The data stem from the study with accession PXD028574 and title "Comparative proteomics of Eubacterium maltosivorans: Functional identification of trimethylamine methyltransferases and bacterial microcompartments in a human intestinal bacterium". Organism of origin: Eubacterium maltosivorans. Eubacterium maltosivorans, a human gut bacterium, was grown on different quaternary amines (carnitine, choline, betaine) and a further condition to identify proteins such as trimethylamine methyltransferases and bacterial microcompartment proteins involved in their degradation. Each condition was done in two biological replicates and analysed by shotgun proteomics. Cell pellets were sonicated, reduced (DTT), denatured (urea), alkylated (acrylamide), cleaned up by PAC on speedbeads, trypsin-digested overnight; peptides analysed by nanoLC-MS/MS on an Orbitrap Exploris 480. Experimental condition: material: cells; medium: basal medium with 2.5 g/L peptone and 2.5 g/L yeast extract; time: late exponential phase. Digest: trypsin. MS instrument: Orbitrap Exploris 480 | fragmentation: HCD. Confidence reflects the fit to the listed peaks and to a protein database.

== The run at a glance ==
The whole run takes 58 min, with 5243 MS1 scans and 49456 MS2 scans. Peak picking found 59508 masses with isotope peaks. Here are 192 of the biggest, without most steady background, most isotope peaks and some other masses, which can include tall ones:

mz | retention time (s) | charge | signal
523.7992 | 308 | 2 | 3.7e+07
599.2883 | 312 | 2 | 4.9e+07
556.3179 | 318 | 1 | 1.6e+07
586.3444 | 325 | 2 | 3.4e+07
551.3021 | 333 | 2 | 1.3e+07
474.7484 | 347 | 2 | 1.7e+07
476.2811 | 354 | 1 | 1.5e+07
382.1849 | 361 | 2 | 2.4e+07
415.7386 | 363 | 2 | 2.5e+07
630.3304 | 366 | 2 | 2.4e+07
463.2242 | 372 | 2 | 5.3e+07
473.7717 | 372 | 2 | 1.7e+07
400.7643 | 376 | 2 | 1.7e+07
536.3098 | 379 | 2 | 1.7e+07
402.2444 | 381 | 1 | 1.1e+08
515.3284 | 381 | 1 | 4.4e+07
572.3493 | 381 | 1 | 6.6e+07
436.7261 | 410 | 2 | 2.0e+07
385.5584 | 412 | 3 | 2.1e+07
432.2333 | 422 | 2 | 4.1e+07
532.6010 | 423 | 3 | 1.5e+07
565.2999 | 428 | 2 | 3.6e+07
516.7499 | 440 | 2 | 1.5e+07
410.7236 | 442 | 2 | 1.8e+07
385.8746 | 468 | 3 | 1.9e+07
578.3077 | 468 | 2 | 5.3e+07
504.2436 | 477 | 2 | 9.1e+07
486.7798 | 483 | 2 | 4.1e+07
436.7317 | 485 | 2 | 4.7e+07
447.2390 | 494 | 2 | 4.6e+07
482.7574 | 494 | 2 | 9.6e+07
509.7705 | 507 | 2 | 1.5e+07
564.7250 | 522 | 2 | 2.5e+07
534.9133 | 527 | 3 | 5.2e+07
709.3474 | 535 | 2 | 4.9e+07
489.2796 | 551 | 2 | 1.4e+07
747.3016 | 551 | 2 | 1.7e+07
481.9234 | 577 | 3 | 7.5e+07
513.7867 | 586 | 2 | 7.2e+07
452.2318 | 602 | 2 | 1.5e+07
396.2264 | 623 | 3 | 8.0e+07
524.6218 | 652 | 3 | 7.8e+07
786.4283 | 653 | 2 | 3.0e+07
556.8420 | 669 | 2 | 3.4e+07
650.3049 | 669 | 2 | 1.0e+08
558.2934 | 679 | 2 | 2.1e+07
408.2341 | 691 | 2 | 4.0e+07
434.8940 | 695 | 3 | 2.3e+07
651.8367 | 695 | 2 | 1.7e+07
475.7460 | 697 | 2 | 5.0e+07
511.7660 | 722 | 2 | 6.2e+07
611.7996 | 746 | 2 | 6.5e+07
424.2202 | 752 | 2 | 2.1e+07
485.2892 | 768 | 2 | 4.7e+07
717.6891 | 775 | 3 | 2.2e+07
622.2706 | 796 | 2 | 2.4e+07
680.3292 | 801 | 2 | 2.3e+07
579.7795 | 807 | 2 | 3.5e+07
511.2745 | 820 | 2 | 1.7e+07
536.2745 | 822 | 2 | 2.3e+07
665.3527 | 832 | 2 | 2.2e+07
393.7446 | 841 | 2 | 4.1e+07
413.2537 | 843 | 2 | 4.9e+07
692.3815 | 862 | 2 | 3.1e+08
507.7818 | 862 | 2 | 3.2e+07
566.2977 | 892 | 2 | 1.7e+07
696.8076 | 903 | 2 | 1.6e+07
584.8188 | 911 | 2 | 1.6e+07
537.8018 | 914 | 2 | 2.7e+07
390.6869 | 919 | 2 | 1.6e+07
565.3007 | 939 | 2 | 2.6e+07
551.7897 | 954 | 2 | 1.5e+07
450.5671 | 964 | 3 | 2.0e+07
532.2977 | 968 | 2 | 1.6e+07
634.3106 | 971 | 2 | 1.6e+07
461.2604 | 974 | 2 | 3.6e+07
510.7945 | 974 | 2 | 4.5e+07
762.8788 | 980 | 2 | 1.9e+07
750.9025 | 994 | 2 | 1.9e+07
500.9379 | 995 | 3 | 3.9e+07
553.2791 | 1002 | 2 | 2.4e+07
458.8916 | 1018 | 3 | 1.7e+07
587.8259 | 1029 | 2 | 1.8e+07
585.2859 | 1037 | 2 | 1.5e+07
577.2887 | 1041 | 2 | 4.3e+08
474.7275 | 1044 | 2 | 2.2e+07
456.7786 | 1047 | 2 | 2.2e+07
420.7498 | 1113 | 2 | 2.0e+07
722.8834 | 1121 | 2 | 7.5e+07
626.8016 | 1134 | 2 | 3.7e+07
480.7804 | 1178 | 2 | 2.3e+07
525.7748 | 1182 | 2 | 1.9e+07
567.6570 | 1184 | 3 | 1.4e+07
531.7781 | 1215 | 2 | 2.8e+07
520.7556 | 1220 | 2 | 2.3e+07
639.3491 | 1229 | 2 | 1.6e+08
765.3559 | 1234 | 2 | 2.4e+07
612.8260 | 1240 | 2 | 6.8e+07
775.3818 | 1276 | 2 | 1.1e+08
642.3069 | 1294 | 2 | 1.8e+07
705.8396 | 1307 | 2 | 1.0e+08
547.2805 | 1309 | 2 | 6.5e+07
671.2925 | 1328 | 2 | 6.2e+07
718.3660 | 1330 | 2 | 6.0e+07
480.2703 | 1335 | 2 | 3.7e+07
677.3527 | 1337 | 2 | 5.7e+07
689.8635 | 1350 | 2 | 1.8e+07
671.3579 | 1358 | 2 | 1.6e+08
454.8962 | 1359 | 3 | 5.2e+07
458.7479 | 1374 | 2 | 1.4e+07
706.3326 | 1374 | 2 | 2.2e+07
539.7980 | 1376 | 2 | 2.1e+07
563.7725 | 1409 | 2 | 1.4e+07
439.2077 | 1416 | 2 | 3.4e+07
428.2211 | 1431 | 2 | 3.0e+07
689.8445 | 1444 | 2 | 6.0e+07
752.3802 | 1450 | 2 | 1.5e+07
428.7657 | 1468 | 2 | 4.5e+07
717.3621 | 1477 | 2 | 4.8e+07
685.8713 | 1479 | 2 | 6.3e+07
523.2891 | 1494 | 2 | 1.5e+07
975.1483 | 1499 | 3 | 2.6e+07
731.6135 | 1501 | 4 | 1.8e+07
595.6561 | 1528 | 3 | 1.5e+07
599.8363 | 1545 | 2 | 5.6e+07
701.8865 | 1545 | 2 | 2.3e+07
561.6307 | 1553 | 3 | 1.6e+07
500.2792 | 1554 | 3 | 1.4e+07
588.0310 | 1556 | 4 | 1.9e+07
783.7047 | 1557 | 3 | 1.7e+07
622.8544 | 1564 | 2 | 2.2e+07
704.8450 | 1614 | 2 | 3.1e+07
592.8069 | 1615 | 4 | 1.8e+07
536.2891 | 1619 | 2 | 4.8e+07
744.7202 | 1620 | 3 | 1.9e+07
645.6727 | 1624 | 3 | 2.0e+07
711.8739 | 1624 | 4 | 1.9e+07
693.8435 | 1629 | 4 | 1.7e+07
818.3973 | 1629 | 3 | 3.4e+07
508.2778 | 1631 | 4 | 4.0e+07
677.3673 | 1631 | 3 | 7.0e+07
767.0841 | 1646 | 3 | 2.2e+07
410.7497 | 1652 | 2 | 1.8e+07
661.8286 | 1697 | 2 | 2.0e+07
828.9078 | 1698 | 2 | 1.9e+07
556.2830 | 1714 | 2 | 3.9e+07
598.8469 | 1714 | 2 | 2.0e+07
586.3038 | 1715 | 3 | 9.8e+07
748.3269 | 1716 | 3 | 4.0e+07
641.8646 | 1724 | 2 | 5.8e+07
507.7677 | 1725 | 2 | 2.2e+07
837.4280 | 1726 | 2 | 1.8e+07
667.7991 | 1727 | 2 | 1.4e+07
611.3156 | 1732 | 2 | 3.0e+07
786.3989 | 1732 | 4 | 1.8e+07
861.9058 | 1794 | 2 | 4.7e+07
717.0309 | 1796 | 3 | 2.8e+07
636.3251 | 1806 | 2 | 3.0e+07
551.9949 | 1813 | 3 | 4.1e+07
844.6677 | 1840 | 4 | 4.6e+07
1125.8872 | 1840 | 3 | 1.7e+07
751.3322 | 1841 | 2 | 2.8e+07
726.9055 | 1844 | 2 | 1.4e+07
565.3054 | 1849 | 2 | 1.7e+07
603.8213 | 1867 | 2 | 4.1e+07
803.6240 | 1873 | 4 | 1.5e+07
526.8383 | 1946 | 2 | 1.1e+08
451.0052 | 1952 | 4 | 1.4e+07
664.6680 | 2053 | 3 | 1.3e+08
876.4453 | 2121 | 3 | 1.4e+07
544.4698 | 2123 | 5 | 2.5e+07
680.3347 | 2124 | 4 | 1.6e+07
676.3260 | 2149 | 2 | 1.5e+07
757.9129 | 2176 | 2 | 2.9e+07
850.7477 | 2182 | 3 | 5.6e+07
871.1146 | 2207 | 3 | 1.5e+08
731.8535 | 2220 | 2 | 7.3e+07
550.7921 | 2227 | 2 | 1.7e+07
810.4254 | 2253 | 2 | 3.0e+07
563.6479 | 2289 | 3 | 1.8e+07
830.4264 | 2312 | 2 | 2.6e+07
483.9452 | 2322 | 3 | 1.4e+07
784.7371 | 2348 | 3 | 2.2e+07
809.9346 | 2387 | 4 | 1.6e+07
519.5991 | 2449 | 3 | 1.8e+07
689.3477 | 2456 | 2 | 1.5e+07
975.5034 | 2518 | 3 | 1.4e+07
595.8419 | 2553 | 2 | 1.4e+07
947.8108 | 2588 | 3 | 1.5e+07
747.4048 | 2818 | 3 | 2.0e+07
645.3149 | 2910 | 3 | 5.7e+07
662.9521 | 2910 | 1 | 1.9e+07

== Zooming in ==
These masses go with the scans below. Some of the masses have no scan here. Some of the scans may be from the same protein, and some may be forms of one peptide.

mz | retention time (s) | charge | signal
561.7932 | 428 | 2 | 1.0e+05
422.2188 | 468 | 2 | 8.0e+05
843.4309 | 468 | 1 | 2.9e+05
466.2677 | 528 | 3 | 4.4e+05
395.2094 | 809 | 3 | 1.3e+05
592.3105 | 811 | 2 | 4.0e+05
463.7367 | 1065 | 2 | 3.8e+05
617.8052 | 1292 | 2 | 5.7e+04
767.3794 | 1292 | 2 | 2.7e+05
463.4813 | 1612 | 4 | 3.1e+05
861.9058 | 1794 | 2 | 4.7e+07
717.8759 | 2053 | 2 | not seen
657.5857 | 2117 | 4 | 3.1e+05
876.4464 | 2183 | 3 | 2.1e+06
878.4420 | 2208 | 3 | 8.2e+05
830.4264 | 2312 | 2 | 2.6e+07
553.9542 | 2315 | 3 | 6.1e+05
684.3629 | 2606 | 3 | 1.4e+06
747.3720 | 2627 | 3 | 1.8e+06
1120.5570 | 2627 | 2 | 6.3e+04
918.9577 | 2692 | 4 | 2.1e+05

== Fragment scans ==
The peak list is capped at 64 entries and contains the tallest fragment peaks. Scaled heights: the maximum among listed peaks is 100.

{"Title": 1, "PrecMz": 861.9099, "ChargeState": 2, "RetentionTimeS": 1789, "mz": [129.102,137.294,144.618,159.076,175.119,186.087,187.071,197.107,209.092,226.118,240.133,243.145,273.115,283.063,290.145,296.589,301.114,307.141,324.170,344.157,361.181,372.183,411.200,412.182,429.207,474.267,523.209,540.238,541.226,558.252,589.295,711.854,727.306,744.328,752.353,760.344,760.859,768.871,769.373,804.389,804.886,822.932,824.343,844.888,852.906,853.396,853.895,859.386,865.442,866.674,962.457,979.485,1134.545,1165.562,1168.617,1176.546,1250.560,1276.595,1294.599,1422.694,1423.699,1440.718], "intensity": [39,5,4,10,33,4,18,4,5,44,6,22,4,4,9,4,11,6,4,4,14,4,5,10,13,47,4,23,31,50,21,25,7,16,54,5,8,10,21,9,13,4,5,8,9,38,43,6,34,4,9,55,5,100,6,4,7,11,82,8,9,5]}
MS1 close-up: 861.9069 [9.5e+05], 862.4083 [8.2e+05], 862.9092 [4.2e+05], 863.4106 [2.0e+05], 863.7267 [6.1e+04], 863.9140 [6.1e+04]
Ions assigned: a2 = 159.076, y1 = 175.119, internal AN = 186.087, b2 = 187.071, internal NK = 243.145, a3 = 273.115, y2 = 290.145, b3 = 301.114, y3-NH3 = 344.157, y3 = 361.181, b4-H2O = 411.200, b4-NH3 = 412.182, b4 = 429.207, y4 = 474.267, b5-H2O = 540.238, b5-NH3 = 541.226, b5 = 558.252, y5 = 589.295, y11 2+ = 711.854, b6-NH3 = 727.306, b6 = 744.328, y6 = 752.353, y12 2+ = 768.871, y13 2+ = 804.389, y13 2+ iso1 = 804.886, prec-H2O 2+ = 852.906, prec-NH3 2+ = 853.396, prec-NH3 2+ iso1 = 853.895, y7 = 865.442, y8-NH3 = 962.457, y8 = 979.485, y9 = 1165.562, y10-H2O = 1276.595, y10 = 1294.599, y11 = 1422.694, y11 iso1 = 1423.699
Sequences that fit:
* DANKEWNLYDLADR (confident)

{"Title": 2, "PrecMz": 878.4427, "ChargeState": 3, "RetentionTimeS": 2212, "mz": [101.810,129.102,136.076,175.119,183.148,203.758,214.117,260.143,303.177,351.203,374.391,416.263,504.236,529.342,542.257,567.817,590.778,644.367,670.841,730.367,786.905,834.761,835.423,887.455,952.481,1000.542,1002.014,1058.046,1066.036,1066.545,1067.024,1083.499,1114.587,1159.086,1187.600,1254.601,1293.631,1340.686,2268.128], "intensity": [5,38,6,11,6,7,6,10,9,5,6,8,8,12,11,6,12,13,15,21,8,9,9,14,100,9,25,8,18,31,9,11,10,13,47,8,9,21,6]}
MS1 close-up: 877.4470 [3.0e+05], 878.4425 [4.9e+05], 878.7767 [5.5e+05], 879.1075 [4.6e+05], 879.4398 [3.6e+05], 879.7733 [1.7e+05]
Ions assigned: no assignments
Sequences that fit: no reliable match

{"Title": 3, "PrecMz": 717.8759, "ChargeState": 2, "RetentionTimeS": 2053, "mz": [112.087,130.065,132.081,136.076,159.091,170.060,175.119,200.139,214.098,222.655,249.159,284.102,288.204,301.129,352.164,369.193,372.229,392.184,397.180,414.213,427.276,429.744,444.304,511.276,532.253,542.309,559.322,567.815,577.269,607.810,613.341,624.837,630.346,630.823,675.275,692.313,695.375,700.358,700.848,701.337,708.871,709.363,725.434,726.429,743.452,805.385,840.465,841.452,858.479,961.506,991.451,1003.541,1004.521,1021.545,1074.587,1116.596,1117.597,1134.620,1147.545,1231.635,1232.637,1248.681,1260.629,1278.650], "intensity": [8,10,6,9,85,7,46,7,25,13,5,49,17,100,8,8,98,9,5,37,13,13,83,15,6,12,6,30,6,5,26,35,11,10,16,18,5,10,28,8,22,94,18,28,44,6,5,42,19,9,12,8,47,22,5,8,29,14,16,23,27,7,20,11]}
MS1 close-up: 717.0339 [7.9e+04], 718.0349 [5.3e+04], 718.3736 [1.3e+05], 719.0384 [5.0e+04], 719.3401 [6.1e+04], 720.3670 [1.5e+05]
Ions assigned: Imm-R-NH3 = 112.087, Imm-Y = 136.076, Imm-W = 159.091, y1 = 175.119, b2-NH3 = 284.102, y2 = 288.204, b2 = 301.129, y6 2+ = 372.229, internal LYD = 392.184, b3-NH3 = 397.180, b3 = 414.213, y3-NH3 = 427.276, y7 2+ = 429.744, y3 = 444.304, y8 2+ = 511.276, y4-NH3 = 542.309, y4 = 559.322, y9 2+ = 567.815, b4 = 577.269, y5-NH3 = 613.341, y10 2+ = 624.837, b10 2+ = 630.823, b5-NH3 = 675.275, b5 = 692.313, prec-H2O 2+ = 708.871, prec-NH3 2+ = 709.363, y6-H2O = 725.434, y6-NH3 = 726.429, y6 = 743.452, b6 = 805.385, y7-H2O = 840.465, y7-NH3 = 841.452, y7 = 858.479, b8 = 991.451, y8-H2O = 1003.541, y8-NH3 = 1004.521, y8 = 1021.545, y9-NH3 = 1117.597, y9 = 1134.620, b9 = 1147.545, y10-NH3 = 1231.635, a10 = 1232.637, y10 = 1248.681, b10 = 1260.629
Sequences that fit:
* WNLYDLADRIR (confident)

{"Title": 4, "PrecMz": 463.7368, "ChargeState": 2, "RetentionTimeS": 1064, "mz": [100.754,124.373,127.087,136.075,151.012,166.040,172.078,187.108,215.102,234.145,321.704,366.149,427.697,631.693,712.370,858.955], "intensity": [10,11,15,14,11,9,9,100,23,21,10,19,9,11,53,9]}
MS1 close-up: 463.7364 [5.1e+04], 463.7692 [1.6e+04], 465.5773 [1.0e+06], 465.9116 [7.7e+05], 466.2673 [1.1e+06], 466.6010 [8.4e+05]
Ions assigned: Imm-Y = 136.075, a2 = 187.108, b2 = 215.102, y2 = 234.145, internal AMY = 366.149, y6 = 712.370
Sequences that fit:
* DVAMYISK (leaning)

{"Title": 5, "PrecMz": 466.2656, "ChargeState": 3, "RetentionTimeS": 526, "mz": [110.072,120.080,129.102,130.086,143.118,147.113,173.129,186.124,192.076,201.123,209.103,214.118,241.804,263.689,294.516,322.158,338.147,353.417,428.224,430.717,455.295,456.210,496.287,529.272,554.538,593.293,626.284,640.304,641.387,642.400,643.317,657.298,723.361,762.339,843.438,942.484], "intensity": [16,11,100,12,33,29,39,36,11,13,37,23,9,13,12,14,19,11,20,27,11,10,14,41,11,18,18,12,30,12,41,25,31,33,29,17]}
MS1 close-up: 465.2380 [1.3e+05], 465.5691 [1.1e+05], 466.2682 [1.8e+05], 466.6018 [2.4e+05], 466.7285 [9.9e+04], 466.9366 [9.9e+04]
Ions assigned: Imm-H = 110.072, y1-H2O = 129.102, y1-NH3 = 130.086, y1 = 147.113, y6 2+ = 322.158, y4 = 428.224, b4 = 455.295, y5 = 529.272, y6-NH3 = 626.284, b6 = 641.387, y6 = 643.317, y8 = 843.438, y9 = 942.484
Sequences that fit:
* LKNVVSINTSGHK (fairly confident)

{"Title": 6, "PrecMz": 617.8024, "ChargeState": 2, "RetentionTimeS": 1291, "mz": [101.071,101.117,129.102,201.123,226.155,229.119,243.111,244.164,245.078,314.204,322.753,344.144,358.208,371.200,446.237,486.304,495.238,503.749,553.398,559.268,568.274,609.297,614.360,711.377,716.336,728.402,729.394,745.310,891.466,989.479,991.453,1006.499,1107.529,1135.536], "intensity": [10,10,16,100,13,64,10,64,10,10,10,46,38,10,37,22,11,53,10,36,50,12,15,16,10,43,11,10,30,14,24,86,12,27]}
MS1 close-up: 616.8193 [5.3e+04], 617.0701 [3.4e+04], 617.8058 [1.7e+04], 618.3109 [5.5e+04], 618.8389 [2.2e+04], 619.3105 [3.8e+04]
Ions assigned: Imm-Q = 101.071, y1-H2O = 129.102, a2 = 201.123, y2-H2O = 226.155, b2 = 229.119, internal NQ = 243.111, y2 = 244.164, internal ED = 245.078, b3 = 344.144, y3 = 358.208, internal NQK = 371.200, y7 2+ = 446.237, y4 = 486.304, y8-NH3 2+ = 495.238, y8 2+ = 503.749, y9-H2O 2+ = 559.268, y9 2+ = 568.274, prec-NH3 2+ = 609.297, y5 = 614.360, y6-NH3 = 711.377, y6 = 728.402, y7 = 891.466, y8-NH3 = 989.479, b8 = 991.453, y8 = 1006.499, y9 = 1135.536
Sequences that fit:
* VEDYNQKNPK (fairly confident)

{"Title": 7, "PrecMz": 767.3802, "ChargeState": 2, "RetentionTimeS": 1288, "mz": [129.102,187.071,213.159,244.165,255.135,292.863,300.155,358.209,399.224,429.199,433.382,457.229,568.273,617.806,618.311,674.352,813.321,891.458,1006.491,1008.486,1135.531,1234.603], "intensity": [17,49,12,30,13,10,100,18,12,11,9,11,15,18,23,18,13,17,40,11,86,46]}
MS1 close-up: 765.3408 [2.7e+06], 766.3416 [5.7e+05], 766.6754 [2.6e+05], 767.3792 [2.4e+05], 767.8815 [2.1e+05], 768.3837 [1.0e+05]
Relative to scan 6, the neutral mass is about 299.16 Da heavier. The two peak together, so the shorter may have broken off the longer in the ion source. Shared peaks include scan 6's y2, y3, y7, y8, y9 and y9 2+.
Ions assigned: y1-H2O = 129.102, b2 = 187.071, internal LV = 213.159, y2 = 244.165, b3 = 300.155, y3 = 358.209, b4 = 399.224, internal LVED = 457.229, y9 2+ = 568.273, y10 2+ = 617.806, y10 2+ iso1 = 618.311, y11 2+ = 674.352, y7 = 891.458, y8 = 1006.491, y9 = 1135.531, y10 = 1234.603
Sequences that fit:
* DALVEDYNQKNPK (confident)

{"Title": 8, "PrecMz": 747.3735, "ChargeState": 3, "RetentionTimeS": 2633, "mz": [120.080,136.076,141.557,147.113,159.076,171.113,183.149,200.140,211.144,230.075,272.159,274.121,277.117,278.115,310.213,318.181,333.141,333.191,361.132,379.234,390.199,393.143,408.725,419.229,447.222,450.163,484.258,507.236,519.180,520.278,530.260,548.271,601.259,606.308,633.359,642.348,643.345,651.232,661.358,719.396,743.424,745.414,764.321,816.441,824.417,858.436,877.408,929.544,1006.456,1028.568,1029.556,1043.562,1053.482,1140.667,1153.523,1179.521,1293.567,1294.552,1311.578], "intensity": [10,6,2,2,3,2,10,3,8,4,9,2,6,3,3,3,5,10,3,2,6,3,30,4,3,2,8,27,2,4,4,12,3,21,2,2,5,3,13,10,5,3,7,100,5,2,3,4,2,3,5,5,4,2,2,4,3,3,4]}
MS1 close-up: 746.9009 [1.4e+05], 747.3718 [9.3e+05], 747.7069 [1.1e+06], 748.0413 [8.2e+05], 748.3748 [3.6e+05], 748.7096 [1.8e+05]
Ions assigned: Imm-F = 120.080, Imm-Y = 136.076, y1 = 147.113, b2 = 159.076, internal GL = 171.113, internal LP-CO = 183.149, internal LP = 211.144, internal ND = 230.075, b3 = 272.159, internal VC(pam) = 274.121, internal FE = 277.117, internal YN = 278.115, internal PIV = 310.213, internal GLF = 318.181, y2 = 333.191, internal C(pam)W = 361.132, internal LFE = 390.199, internal YND = 393.143, y6 2+ = 408.725, b4 = 419.229, internal GLFE = 447.222, internal YNDG = 450.163, internal PIVC(pam) = 484.258, y3 = 507.236, a5 = 520.278, b5-H2O = 530.260, b5 = 548.271, y4 = 606.308, a6 = 633.359, b6-H2O = 643.345, b6 = 661.358, y5 = 719.396, y6 = 816.441, b7 = 824.417, y8 = 1043.562, b9 = 1053.482, b11-H2O = 1179.521, b12-H2O = 1293.567, b12-NH3 = 1294.552, b12 = 1311.578
Sequences that fit:
* TGLFEIYNDGSNLPIVC(pam)WK (fairly confident)

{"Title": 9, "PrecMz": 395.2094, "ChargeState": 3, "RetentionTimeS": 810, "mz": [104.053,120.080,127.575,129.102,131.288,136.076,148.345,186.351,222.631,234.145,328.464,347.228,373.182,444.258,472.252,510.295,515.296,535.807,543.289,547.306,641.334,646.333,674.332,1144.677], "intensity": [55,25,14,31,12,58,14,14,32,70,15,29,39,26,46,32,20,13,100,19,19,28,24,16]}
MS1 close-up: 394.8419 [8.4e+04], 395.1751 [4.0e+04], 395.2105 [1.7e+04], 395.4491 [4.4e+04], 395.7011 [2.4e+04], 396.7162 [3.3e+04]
Ions assigned: Imm-M = 104.053, y1-H2O = 129.102, Imm-Y = 136.076, y2 = 234.145, y3 = 347.228, b3 = 373.182, a4 = 444.258, b4 = 472.252, y4 = 510.295, a5 = 515.296, b5 = 543.289, y5 = 641.334, a6 = 646.333, b6 = 674.332
Sequences that fit:
* TRDVAMYISK (confident)

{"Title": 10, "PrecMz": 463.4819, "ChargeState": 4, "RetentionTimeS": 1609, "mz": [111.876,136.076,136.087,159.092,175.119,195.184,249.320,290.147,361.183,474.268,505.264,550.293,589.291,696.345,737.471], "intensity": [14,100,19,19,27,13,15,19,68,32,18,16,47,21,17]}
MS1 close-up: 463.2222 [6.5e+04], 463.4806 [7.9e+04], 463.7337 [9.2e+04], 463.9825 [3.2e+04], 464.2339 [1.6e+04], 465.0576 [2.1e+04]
Relative to scan 1, the neutral mass is about 128.09 Da heavier. Shared peaks include scan 1's y1, y2, y3, y4 and y5.
Ions assigned: Imm-Y = 136.076, Imm-W = 159.092, y1 = 175.119, y2 = 290.147, y3 = 361.183, y4 = 474.268, internal LYDL = 505.264, y5 = 589.291
Sequences that fit:
* KDANKEWNLYDLADR (fairly confident)

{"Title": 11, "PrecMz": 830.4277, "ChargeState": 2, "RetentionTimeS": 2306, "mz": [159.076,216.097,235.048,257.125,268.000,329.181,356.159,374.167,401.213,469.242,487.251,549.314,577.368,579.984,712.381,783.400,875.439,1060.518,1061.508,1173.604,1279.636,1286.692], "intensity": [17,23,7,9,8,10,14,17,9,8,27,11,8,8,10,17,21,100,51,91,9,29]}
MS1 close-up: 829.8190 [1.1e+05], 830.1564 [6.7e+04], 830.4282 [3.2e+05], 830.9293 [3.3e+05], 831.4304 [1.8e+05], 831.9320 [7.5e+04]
Ions assigned: b2 = 159.076, internal SQ = 216.097, internal SQI = 329.181, b4-H2O = 356.159, b4 = 374.167, b5-H2O = 469.242, b5 = 487.251, y4 = 549.314, y5 = 712.381, y6 = 875.439, y8 = 1060.518, y9 = 1173.604, y10 = 1286.692
Sequences that fit:
* SASQIIGQYYNFLR (confident)

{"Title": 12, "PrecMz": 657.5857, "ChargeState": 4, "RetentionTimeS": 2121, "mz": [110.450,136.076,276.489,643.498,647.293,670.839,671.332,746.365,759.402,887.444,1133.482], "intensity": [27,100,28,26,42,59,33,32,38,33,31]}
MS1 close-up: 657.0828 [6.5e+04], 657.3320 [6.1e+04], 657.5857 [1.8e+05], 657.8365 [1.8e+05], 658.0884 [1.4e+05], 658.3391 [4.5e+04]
Ions assigned: Imm-Y = 136.076, b5 = 647.293, y11 2+ = 670.839, b6 = 746.365, y6 = 759.402, y7 = 887.444
Sequences that fit:
* M(ox)KGWQVPAYPLPENLQDDIIQR (tentative)

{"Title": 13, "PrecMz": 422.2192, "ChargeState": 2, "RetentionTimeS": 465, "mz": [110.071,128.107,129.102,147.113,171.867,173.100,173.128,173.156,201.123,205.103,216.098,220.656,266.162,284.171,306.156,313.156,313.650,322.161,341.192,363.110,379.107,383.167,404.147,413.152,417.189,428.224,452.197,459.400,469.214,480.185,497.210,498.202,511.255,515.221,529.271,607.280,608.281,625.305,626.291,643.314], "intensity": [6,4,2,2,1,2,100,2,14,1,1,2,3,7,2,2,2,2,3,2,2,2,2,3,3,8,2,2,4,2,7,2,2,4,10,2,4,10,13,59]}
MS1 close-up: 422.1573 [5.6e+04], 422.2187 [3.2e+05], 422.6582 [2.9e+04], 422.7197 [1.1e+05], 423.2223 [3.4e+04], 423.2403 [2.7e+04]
Against scan 5, this peptide measures about 553.35 Da lighter. Shared peaks include scan 5's y1, y4, y5, y6 and y6 2+.
Ions assigned: Imm-H = 110.071, y1-H2O = 129.102, y1 = 147.113, a2 = 173.128, b2 = 201.123, internal NT = 216.098, y2-H2O = 266.162, y2 = 284.171, y6-H2O 2+ = 313.156, y6-NH3 2+ = 313.650, y6 2+ = 322.161, y3 = 341.192, internal TSGH = 383.167, y4 = 428.224, y5 = 529.271, y6-H2O = 625.305, y6-NH3 = 626.291, y6 = 643.314
Sequences that fit:
* SINTSGHK (confident)

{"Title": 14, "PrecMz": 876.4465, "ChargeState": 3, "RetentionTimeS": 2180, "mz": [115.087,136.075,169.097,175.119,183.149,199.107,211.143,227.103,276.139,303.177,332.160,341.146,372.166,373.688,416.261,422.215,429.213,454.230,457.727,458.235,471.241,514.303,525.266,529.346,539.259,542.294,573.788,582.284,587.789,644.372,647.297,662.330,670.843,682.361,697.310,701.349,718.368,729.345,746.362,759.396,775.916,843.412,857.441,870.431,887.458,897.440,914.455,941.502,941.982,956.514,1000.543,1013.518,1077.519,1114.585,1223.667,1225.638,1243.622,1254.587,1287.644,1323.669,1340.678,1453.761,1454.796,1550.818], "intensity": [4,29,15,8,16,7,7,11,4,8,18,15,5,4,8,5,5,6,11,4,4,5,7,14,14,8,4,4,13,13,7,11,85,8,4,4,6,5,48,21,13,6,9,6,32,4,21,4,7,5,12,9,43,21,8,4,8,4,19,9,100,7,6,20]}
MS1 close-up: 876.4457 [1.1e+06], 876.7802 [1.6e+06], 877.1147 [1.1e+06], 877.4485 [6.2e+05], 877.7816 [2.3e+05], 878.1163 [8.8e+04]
Ions assigned: Imm-Y = 136.075, internal PA = 169.097, y1 = 175.119, internal PL-CO = 183.149, internal PE-CO = 199.107, internal PL = 211.143, internal PE = 227.103, b2 = 276.139, y2 = 303.177, internal PAY = 332.160, internal PEN = 341.146, internal GWQ = 372.166, b6 2+ = 373.688, y3 = 416.261, b7 2+ = 422.215, internal PAYP = 429.213, internal LPEN = 454.230, b8 2+ = 457.727, y4 = 529.346, b9 2+ = 539.259, internal PAYPL = 542.294, internal PENLQ = 582.284, b10 2+ = 587.789, y5 = 644.372, b5 = 647.297, y11-NH3 2+ = 662.330, y11 2+ = 670.843, internal PENLQD = 697.310, a6 = 718.368, b6-NH3 = 729.345, b6 = 746.362, y6 = 759.396, y13 2+ = 775.916, b7 = 843.412, y14 2+ = 857.441, y7 = 887.458, b8 = 914.455, y8 = 1000.543, b9-CH4SO = 1013.518, b9 = 1077.519, y9 = 1114.585, y10 = 1243.622, b11 = 1287.644, y11-NH3 = 1323.669, y11 = 1340.678, y12 = 1453.761, y13 = 1550.818
Sequences that fit:
* M(ox)KGWQVPAYPLPENLQDDIIQR (confident)

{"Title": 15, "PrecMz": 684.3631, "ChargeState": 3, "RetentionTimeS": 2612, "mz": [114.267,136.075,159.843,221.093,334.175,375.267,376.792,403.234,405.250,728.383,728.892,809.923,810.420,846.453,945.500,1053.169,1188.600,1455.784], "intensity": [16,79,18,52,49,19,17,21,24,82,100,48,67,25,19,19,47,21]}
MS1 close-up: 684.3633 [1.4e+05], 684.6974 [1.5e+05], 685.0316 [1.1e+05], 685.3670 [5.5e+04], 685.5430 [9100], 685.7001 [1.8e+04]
Ions assigned: Imm-Y = 136.075, b2 = 221.093, b3 = 334.175, y12 2+ = 728.383, y13 2+ = 809.923, y13 2+ iso1 = 810.420, y6 = 846.453, y7 = 945.500, y9 = 1188.600, y12 = 1455.784
Sequences that fit:
* YGLVYPGIGWVLWRDEK (fairly confident)

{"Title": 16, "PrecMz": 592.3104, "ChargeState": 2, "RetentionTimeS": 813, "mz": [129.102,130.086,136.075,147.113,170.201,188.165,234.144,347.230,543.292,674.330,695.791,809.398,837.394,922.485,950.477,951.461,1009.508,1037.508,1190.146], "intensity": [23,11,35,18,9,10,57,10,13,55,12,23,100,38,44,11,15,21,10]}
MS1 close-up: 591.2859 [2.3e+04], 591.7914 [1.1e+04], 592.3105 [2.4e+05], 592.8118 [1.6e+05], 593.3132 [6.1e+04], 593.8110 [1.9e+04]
Same neutral mass as scan 9, in a different charge state and at about the same time. Shared peaks include scan 9's b5, b6, y2 and y3.
Ions assigned: y1-H2O = 129.102, y1-NH3 = 130.086, Imm-Y = 136.075, y1 = 147.113, y2 = 234.144, y3 = 347.230, b5 = 543.292, b6 = 674.330, a7 = 809.398, b7 = 837.394, a8 = 922.485, b8 = 950.477, b9 = 1037.508
Sequences that fit:
* TRDVAMYISK (confident)

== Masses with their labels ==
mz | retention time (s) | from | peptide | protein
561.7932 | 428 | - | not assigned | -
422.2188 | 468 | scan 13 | SINTSGHK | Glutamate decarboxylase (A0A4P9CDW7)
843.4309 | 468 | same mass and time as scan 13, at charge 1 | SINTSGHK | Glutamate decarboxylase (A0A4P9CDW7)
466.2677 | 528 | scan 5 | LKNVVSINTSGHK | Glutamate decarboxylase (A0A4P9CDW7)
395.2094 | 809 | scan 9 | TRDVAMYISK | Glutamate decarboxylase (A0A4P9CDW7)
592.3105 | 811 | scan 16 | TRDVAMYISK | Glutamate decarboxylase (A0A4P9CDW7)
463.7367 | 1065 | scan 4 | DVAMYISK (uncertain) | Glutamate decarboxylase (A0A4P9CDW7), if the peptide is right
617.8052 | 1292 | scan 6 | VEDYNQKNPK | Glutamate decarboxylase (A0A4P9CDW7)
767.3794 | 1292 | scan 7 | DALVEDYNQKNPK | Glutamate decarboxylase (A0A4P9CDW7)
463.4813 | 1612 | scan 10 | KDANKEWNLYDLADR | Glutamate decarboxylase (A0A4P9CDW7)
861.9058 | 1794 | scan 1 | DANKEWNLYDLADR | Glutamate decarboxylase (A0A4P9CDW7)
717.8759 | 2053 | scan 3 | WNLYDLADRIR | Glutamate decarboxylase (A0A4P9CDW7)
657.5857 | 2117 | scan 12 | M(ox)KGWQVPAYPLPENLQDDIIQR (uncertain) | Glutamate decarboxylase (A0A4P9CDW7), if the peptide is right
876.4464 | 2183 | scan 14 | M(ox)KGWQVPAYPLPENLQDDIIQR | Glutamate decarboxylase (A0A4P9CDW7)
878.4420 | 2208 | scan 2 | not assigned | -
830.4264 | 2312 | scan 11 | SASQIIGQYYNFLR | Glutamate decarboxylase (A0A4P9CDW7)
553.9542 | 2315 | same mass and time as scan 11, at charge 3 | SASQIIGQYYNFLR | Glutamate decarboxylase (A0A4P9CDW7)
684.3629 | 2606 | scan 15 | YGLVYPGIGWVLWRDEK | Glutamate decarboxylase (A0A4P9CDW7)
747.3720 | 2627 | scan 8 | TGLFEIYNDGSNLPIVC(pam)WK | Glutamate decarboxylase (A0A4P9CDW7)
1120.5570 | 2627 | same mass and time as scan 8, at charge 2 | TGLFEIYNDGSNLPIVC(pam)WK | Glutamate decarboxylase (A0A4P9CDW7)
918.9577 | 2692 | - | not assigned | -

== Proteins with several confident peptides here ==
- Scans 1, 3, 5, 6, 7, 8, 9, 10, 11, 13, 14, 15 and 16: 12 peptides of Glutamate decarboxylase (CPZ25_017700, A0A4P9CDW7). These scans cover residues 227-239, 268-297, 324-337, 350-359, 364-382 and 385-423 of its 472 residues. Scans 4 and 12 may belong here too.